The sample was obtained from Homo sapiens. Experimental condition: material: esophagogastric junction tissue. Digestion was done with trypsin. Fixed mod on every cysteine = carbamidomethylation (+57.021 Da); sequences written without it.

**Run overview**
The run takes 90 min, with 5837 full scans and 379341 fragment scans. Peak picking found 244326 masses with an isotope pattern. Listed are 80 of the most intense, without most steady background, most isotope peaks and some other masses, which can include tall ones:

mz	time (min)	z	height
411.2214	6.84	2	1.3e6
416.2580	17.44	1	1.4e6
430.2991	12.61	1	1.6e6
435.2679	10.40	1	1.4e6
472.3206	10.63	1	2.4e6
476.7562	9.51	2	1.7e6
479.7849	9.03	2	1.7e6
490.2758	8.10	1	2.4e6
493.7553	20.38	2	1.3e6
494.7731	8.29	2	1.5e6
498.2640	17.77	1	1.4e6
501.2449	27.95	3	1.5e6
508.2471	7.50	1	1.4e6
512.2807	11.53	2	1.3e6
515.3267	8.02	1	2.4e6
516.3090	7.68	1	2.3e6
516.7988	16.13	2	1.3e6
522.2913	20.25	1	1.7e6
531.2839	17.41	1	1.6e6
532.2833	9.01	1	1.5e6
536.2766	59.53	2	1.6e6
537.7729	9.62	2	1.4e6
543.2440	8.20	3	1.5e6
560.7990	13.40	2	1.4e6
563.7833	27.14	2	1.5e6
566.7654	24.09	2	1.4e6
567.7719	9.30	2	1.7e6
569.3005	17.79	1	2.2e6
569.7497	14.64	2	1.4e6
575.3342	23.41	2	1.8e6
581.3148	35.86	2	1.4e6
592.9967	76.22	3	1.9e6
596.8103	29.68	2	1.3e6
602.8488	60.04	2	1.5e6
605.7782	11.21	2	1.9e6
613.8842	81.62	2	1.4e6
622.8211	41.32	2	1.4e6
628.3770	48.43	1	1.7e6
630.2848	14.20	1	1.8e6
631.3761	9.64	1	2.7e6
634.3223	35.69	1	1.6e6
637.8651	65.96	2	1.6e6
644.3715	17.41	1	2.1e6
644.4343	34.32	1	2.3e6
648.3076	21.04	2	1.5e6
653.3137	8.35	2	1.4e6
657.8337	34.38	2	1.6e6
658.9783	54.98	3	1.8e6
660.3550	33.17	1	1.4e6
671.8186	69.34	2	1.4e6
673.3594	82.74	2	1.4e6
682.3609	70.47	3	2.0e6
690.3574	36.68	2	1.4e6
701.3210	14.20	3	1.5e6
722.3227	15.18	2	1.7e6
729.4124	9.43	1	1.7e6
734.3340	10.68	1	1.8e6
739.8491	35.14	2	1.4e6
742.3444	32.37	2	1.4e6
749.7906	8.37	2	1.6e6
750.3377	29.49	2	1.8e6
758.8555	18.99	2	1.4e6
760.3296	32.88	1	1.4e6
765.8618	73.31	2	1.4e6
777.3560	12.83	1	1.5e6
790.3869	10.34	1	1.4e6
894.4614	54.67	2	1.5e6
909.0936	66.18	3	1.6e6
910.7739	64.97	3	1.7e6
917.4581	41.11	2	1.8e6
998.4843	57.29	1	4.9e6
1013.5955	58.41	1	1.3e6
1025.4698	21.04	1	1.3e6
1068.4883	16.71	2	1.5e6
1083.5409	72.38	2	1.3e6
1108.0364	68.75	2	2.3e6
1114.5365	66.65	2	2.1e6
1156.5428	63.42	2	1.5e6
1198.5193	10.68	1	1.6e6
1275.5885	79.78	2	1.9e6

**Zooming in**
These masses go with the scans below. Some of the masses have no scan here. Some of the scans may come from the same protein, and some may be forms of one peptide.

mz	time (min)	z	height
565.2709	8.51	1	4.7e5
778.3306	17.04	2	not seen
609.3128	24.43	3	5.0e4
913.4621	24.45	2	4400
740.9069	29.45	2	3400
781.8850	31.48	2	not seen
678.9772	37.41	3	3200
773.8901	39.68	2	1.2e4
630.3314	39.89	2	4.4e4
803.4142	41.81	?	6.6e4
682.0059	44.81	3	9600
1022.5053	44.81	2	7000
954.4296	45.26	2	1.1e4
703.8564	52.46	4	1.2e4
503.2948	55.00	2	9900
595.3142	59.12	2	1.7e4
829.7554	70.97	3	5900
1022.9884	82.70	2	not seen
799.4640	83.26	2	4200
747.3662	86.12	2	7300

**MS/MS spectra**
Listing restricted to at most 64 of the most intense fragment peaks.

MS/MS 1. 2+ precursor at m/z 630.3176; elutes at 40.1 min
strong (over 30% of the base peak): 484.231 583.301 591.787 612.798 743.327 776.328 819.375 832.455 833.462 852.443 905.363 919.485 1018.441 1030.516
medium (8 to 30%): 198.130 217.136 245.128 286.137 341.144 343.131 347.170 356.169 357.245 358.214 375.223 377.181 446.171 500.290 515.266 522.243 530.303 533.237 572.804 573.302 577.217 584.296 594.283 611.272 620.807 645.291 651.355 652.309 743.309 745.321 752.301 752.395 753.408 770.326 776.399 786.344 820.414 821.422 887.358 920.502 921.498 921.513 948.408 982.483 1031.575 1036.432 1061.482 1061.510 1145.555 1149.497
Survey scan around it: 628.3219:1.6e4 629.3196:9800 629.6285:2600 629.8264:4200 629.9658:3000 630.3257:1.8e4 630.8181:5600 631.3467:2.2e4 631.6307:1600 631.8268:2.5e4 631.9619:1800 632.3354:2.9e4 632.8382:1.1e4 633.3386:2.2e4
Identified fragments:
b3 341.144
y9-H2O++ 515.266
y10++ 572.804
y10++ iso1 573.302
b7 770.326
y7 832.455
y7 iso1 833.462
y8 919.485
y9-NH3 1030.516
Best hit: DPQSNDIMLVK
Reliability: 0.65
Other contenders: another sequence or form, probability 0.35
Source protein: Granzyme K (GZMK, P49863), if the peptide is right

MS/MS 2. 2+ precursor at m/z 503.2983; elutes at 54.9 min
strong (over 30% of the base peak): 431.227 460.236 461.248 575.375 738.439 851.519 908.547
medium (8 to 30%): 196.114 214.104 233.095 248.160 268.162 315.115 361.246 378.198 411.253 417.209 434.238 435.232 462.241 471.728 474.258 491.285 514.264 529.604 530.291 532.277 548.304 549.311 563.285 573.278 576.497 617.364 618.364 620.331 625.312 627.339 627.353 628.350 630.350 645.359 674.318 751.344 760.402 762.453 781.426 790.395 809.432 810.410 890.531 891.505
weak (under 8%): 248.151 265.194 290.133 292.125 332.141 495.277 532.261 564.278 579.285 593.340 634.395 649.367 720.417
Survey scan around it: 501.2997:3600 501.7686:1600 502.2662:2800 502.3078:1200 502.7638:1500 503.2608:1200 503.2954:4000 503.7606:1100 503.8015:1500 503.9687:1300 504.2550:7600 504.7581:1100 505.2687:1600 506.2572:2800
Identified fragments:
y2 248.160
b3 268.162
y3 361.246
b4 431.227
internal IYTL 491.285
b5-H2O 514.264
b5 532.277
y5 575.375
a6 617.364
b6-H2O 627.353
b6 645.359
y6-H2O 720.417
y6 738.439
y7 851.519
y8-H2O 890.531
y8-NH3 891.505
y8 908.547
Best hit: PGIYTLLTK
Reliability: 0.99
Other contenders: none found
Source protein: Granzyme K (GZMK, P49863)

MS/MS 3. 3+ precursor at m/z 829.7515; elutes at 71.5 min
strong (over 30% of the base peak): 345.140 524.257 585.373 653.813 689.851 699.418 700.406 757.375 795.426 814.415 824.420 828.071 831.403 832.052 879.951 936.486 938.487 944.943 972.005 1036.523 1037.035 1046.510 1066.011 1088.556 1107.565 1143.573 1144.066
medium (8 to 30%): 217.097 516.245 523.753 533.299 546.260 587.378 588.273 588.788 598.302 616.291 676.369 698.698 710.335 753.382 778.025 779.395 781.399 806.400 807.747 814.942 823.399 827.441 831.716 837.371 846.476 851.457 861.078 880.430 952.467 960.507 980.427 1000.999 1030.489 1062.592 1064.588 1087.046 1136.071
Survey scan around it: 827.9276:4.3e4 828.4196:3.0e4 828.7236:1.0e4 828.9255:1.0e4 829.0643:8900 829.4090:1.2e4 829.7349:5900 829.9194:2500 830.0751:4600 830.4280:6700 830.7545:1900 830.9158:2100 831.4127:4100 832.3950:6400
Identified fragments:
internal NTE 345.140
b6 616.291
y14++ 814.415
y15++ 879.951
y16++ 936.486
y17++ 972.005
y18++ 1036.523
y19++ 1087.046
y20++ 1144.066
Best hit: TVNTEALMTVFHPQNLETLNSK
Reliability: 0.90
Other contenders: none found
Source protein: TBC1 domain family member 8B (TBC1D8B, Q0IIM8)

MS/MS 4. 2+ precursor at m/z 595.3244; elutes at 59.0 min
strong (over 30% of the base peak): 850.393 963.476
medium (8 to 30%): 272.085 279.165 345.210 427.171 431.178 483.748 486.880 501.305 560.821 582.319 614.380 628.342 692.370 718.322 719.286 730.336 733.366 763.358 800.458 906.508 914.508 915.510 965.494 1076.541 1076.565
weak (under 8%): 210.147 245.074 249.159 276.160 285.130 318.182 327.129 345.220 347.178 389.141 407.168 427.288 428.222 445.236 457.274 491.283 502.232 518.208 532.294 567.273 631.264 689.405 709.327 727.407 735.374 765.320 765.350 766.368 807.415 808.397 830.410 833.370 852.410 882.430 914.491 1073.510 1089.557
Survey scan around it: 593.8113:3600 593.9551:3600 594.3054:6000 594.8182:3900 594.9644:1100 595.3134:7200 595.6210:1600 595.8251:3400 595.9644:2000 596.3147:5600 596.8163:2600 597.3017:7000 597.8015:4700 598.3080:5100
Identified fragments:
b4 427.288
internal DEVS 431.178
y4-NH3 445.236
internal ISWD 502.232
y6 763.358
y7-NH3 833.370
y7 850.393
y8 963.476
y9 1076.565
Best hit: LIISWDEVSK
Reliability: 0.90
Other contenders: none found
Source protein: TBC1 domain family member 8B (TBC1D8B, Q0IIM8)

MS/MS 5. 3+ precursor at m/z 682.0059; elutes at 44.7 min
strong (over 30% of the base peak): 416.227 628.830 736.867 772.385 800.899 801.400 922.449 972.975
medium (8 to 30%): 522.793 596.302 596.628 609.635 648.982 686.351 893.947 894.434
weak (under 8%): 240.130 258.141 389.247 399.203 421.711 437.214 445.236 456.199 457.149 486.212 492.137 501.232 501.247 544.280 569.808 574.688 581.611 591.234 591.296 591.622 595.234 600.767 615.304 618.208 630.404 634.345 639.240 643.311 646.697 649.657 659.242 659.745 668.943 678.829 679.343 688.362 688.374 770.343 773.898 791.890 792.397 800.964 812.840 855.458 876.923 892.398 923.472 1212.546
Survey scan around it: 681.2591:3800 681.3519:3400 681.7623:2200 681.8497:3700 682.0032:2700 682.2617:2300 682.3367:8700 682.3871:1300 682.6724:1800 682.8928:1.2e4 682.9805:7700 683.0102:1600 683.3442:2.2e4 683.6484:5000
Identified fragments:
b3-H2O 240.130
b3 258.141
y3 389.247
b5 501.247
y9++ 522.793
y17+++ 615.304
y11++ 628.830
y18+++ 648.982
b13++ 678.829
y12++ 686.351
y6 688.362
y13++ 736.867
b8-H2O 770.343
y14++ 772.385
y15-H2O++ 791.890
y15-NH3++ 792.397
y15++ 800.899
y15++ iso1 801.400
y16++ 893.947
y17++ 922.449
y18++ 972.975
Best hit: VTGWGATDPDSLRPSDTLR
Reliability: 0.99
Other contenders: none found
Source protein: Granzyme K (GZMK, P49863)

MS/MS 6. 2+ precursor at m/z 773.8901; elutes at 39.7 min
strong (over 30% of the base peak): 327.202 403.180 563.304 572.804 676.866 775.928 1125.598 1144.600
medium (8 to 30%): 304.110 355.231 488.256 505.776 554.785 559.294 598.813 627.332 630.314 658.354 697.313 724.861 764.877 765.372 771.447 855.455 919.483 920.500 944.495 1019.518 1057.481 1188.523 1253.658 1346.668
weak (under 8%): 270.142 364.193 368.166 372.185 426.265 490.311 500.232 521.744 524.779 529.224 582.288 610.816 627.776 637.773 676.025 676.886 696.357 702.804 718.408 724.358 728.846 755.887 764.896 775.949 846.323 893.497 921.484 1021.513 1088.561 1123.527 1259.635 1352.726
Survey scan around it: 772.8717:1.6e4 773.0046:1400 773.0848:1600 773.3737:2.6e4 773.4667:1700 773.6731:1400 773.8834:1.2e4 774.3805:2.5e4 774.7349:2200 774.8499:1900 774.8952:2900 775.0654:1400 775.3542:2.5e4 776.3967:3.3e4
Identified fragments:
b3-H2O 270.142
b4 403.180
y4 490.311
b5 500.232
y10++ 572.804
y11++ 630.314
b7-H2O 697.313
y6 718.408
y13++ 724.358
precursor-H2O++ 764.896
precursor-NH3++ 765.372
y8 919.483
b10 1057.481
y10 1144.600
b11 1188.523
y11 1259.635
y12 1346.668
Best hit: VTSDPQSNDIMLVK
Reliability: 0.99
Other contenders: none found
Source protein: Granzyme K (GZMK, P49863)

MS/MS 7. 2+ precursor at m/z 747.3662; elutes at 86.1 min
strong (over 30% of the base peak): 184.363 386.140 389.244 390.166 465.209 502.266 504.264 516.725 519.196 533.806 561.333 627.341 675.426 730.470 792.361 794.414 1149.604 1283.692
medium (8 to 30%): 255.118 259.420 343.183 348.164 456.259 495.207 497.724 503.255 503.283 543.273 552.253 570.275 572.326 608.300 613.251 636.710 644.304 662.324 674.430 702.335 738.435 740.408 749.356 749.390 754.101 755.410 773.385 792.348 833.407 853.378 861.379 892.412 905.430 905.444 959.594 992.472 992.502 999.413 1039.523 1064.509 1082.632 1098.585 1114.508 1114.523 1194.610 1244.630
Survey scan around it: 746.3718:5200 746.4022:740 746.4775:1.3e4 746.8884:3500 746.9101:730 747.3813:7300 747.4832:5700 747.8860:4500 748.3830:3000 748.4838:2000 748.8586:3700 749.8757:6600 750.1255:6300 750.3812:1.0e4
Identified fragments:
b3 390.166
y4 502.266
b4 503.255
y7-H2O 755.410
b7 792.361
b8 905.444
b9 992.472
Best hit: M[+15.9949]ELLMSALSPCLL
Reliability: 0.90
Other contenders: none found
Source protein: Mediator of RNA polymerase II transcription subunit 17 (MED17, Q9NVC6)

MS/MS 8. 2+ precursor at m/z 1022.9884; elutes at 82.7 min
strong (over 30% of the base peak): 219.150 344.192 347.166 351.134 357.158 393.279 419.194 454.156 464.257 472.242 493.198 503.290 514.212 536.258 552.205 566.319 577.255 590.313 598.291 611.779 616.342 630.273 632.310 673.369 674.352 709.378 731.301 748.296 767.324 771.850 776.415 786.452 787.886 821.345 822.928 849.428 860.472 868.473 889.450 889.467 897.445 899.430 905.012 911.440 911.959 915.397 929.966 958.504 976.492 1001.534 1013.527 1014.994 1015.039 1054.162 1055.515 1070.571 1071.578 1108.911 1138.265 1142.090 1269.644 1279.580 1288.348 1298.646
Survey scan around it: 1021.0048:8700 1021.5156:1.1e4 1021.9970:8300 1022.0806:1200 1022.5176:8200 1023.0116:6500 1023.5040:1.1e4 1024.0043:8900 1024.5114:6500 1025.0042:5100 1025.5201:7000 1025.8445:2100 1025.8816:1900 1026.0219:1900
Identified fragments:
b4 503.290
b5 590.313
y5 616.342
y6 673.369
y12++ 771.850
y7 786.452
Best hit: ELFLSCYWCLGCPVLK
Reliability: 0.90
Other contenders: none found
Source protein: TBC1 domain family member 8B (TBC1D8B, Q0IIM8)

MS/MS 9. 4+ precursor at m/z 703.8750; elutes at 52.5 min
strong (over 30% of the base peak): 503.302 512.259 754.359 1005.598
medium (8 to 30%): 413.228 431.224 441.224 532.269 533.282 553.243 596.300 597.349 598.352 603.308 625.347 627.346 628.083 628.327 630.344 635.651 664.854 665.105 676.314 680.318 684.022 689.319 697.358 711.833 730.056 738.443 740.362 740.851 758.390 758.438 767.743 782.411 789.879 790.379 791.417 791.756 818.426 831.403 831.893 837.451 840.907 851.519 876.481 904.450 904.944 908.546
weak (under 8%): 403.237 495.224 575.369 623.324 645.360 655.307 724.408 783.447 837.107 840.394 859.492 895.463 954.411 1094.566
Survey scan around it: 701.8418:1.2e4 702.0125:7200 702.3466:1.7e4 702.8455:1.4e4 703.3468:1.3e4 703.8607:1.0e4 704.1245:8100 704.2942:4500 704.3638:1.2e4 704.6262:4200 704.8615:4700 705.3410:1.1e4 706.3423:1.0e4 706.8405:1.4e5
Compared with scan 2, the neutral mass is about 1806.89 Da heavier. Recurring here: that scan's y5, y6, y7 and y8.
Identified fragments:
a4 413.228
b4 441.224
y9++ 503.302
b5 512.259
y5 575.369
b12++ 596.300
a6 597.349
b18+++ 603.308
b6 625.347
y24++++ 628.083
b19+++ 635.651
y25++++ 664.854
y25++++ iso1 665.105
b13++ 676.314
b7 724.408
y21+++ 730.056
y6 738.443
b15++ 754.359
y22+++ 767.743
b16++ 789.879
b16++ iso1 790.379
y23+++ 791.417
y23+++ iso1 791.756
b17-H2O++ 831.403
y24+++ 837.107
b17++ 840.394
y7 851.519
b18++ 904.450
b18++ iso1 904.944
y8 908.546
y9 1005.598
y21++ 1094.566
Best hit: GVFHAIVSGGHECGVATKPGIYTLLTK
Reliability: 0.99
Other contenders: none found
Source protein: Granzyme K (GZMK, P49863)
Likely also present: AEFFQHLIEDR (2+, m/z 702.85): b4 495.224, y4 532.269, y5 645.360, y6 782.411

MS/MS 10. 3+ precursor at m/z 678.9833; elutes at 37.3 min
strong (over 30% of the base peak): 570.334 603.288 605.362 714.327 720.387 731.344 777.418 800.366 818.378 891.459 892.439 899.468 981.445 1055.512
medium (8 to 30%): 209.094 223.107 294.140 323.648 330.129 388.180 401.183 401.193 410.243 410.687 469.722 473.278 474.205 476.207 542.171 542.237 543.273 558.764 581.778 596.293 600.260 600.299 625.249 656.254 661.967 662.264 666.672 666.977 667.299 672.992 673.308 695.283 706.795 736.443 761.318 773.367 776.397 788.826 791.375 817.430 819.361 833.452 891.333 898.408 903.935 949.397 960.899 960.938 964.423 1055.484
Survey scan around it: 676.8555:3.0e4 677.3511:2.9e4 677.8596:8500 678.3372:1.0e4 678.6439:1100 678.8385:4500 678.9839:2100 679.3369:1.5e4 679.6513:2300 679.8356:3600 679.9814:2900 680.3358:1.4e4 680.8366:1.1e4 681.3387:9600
Identified fragments:
b7-NH3++ 401.183
b5 603.288
y5 605.362
precursor-H2O+++ 672.992
precursor-NH3+++ 673.308
b12-H2O++ 706.795
b6-NH3 714.327
y6 720.387
b6 731.344
y7 777.418
b7-H2O 800.366
b7 818.378
y8 891.459
b8-NH3 964.423
b8 981.445
Best hit: KLCNSQSYYNGDPFITK
Reliability: 0.99
Other contenders: none found
Source protein: Granzyme K (GZMK, P49863)

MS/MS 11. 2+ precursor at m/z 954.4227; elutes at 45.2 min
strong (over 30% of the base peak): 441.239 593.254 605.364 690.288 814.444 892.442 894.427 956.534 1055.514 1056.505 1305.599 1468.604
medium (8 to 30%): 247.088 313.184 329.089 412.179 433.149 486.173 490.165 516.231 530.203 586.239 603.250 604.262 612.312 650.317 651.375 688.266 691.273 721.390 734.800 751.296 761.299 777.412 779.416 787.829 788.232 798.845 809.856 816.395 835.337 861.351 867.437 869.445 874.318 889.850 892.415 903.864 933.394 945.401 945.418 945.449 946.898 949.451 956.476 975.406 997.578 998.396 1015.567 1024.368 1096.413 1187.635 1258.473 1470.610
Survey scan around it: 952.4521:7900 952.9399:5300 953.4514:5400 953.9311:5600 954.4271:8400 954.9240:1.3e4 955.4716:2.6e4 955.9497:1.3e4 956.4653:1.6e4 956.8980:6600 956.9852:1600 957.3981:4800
Identified fragments:
b5 603.250
y5 605.364
b6 690.288
y7 777.412
b7-H2O 835.337
y8 892.442
precursor-H2O++ 945.418
b8-H2O 998.396
y9 1055.514
y11 1305.599
Best hit: LCNSQSYYN[+0.9840]GDPFITK
Reliability: 0.75
Other contenders: another sequence or form, probability 0.25
Source protein: Granzyme K (GZMK, P49863), if the peptide is right

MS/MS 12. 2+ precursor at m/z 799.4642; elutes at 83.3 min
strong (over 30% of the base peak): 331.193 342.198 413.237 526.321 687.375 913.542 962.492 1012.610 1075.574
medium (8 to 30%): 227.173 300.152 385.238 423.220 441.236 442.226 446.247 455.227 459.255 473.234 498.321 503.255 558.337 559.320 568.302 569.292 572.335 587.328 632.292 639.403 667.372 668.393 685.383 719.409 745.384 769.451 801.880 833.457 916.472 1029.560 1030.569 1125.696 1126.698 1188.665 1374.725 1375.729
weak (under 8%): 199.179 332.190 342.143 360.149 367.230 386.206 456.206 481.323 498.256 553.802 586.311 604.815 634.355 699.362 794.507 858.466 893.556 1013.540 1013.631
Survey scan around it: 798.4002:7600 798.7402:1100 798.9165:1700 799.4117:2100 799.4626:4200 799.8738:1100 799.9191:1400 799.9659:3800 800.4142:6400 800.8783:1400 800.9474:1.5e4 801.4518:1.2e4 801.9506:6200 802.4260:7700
Identified fragments:
b4 360.149
b5-H2O 455.227
b5-NH3 456.206
b5 473.234
b6-H2O 568.302
b6-NH3 569.292
b6 586.311
b7-H2O 667.372
y12-NH3++ 668.393
b7 685.383
y6 687.375
y8 913.542
y9 1012.610
y10 1125.696
y10 iso1 1126.698
Best hit: SASNLLVLLNDGILR
Reliability: 0.90
Other contenders: none found
Source protein: Peroxisomal membrane protein PEX16 (PEX16, Q9Y5Y5)

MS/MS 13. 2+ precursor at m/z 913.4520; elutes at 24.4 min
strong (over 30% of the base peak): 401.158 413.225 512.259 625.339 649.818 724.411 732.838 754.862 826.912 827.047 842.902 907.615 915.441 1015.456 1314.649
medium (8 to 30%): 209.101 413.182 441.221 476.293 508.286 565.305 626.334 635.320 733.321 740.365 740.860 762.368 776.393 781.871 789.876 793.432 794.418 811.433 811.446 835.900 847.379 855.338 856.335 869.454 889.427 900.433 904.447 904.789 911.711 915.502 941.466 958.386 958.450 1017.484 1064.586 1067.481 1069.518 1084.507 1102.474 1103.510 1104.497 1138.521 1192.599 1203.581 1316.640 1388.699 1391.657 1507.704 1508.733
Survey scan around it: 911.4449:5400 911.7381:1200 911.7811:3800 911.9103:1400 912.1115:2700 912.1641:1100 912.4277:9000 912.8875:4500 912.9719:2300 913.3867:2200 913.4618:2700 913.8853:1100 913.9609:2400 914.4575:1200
Relative to scan 9, the neutral mass is about 986.58 Da lighter. Shared peaks include scan 9's b4, b5, b6, b7 and b16++.
Identified fragments:
a4 413.225
b4 441.221
b5 512.259
b6 625.339
y6 635.320
b7 724.411
b16++ 789.876
b8-H2O 793.432
b8 811.446
y16-NH3++ 826.912
precursor-H2O++ 904.447
y9 958.450
y10 1015.456
y11 1102.474
y13 1314.649
b15 1507.704
Best hit: GVFHAIVSGGHECGVATK
Reliability: 0.99
Other contenders: none found
Source protein: Granzyme K (GZMK, P49863)

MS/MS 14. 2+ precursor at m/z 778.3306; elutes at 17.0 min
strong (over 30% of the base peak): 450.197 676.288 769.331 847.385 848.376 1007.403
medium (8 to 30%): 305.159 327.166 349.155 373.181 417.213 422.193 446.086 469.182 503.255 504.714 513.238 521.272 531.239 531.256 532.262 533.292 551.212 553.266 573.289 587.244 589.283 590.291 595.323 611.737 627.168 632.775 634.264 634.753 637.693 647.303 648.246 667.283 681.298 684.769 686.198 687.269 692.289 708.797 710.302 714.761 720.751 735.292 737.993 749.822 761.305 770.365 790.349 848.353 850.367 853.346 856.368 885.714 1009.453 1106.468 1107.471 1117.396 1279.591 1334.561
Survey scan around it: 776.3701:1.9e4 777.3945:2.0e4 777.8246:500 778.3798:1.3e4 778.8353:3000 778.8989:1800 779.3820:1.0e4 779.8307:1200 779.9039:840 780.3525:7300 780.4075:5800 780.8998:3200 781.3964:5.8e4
Identified fragments:
b4 349.155
b5 450.197
b6-H2O 531.256
y5 589.283
y13++ 632.775
y14-H2O++ 667.283
y14++ 676.288
y15++ 749.822
precursor-H2O++ 769.331
y8 790.349
y9 847.385
b9 853.346
y10 1007.403
y11 1106.468
y11 iso1 1107.471
y14-NH3 1334.561
Best hit: GFSGTVCGSGGPSEEK
Reliability: 0.99
Other contenders: none found
Source protein: TBC1 domain family member 8B (TBC1D8B, Q0IIM8)

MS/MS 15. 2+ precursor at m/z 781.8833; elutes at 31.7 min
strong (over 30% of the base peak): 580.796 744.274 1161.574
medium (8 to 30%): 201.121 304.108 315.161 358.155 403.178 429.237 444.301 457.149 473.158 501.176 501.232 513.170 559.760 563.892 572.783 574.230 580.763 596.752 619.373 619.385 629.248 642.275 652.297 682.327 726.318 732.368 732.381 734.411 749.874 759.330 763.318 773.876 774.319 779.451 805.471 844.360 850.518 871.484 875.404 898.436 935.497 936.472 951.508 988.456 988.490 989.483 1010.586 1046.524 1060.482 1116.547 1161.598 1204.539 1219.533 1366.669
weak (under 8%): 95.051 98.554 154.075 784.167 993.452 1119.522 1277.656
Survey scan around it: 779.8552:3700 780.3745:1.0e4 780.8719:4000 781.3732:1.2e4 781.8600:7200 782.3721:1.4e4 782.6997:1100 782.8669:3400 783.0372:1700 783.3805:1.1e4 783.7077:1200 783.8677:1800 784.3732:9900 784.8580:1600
Relative to scan 6, the neutral mass is about 15.99 Da heavier. Shared peaks include that scan's b4. Moved by the same mass, divided by the ion's charge: that scan's y6 to 734.411, y10++ to 580.796, y13++ to 732.368.
Identified fragments:
b2 201.121
b4 403.178
y10++ 580.796
y5 619.385
y13++ 732.368
y6 734.411
y8-CH4SO 871.484
y8 935.497
y9-NH3 1046.524
b11 1204.539
Best hit: VTSDPQSNDIM[+15.9949]LVK
Reliability: 0.98
Other contenders: none found
Source protein: Granzyme K (GZMK, P49863)

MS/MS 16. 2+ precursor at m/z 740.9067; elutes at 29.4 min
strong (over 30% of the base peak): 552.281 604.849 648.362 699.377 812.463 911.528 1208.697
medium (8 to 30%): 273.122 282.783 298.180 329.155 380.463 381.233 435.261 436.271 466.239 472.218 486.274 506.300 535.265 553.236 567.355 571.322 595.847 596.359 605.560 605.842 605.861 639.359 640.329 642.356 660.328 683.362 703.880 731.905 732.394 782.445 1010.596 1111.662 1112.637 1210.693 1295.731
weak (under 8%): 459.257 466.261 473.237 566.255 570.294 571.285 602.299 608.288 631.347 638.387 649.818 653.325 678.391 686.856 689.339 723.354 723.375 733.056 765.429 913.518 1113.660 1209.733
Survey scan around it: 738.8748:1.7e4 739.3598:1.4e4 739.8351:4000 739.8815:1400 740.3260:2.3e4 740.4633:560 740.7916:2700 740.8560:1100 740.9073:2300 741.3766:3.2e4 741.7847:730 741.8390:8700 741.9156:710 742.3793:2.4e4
Identified fragments:
b3 273.122
b6-H2O 552.281
b6 570.294
y5 571.322
y12-H2O++ 595.847
y12++ 604.849
y13-H2O++ 639.359
y6 642.356
y13++ 648.362
y7 699.377
y14-NH3++ 703.880
precursor-H2O++ 731.905
precursor-NH3++ 732.394
b8-NH3 765.429
b8 782.445
y8 812.463
y9 911.528
y10 1010.596
y11 1111.662
y12 1208.697
y13 1295.731
Best hit: GQSPTVVLGAHSLSK
Reliability: 0.99
Other contenders: none found
Source protein: Granzyme K (GZMK, P49863)

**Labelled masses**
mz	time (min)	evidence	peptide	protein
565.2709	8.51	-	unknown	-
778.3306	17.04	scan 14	GFSGTVCGSGGPSEEK	TBC1D8B
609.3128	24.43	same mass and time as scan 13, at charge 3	GVFHAIVSGGHECGVATK	GZMK
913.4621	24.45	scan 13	GVFHAIVSGGHECGVATK	GZMK
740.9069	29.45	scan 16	GQSPTVVLGAHSLSK	GZMK
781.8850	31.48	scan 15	VTSDPQSNDIM[+15.9949]LVK	GZMK
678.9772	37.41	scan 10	KLCNSQSYYNGDPFITK	GZMK
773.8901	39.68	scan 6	VTSDPQSNDIMLVK	GZMK
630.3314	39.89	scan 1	DPQSNDIMLVK (uncertain)	GZMK, if the peptide is right
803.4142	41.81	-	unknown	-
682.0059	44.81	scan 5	VTGWGATDPDSLRPSDTLR	GZMK
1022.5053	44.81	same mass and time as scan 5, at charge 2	VTGWGATDPDSLRPSDTLR	GZMK
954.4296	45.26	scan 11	LCNSQSYYN[+0.9840]GDPFITK (uncertain)	GZMK, if the peptide is right
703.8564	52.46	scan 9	GVFHAIVSGGHECGVATKPGIYTLLTK	GZMK
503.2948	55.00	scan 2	PGIYTLLTK	GZMK
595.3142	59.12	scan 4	LIISWDEVSK	TBC1D8B
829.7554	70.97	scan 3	TVNTEALMTVFHPQNLETLNSK	TBC1D8B
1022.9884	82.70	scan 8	ELFLSCYWCLGCPVLK	TBC1D8B
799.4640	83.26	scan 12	SASNLLVLLNDGILR	PEX16
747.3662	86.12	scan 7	M[+15.9949]ELLMSALSPCLL	MED17

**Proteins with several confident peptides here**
- Scans 2, 5, 6, 9, 10, 13, 15 and 16: 7 peptides of Granzyme K (GZMK, P49863). These scans cover residues 75-89, 108-121, 151-169, 179-195 and 222-248 of its 264 residues. Scans 1 and 11 may belong here too.
- Scans 3, 4, 8 and 14: 4 peptides of TBC1 domain family member 8B (TBC1D8B, Q0IIM8). These scans cover residues 198-207, 429-450, 809-824 and 1042-1057 of its 1120 residues.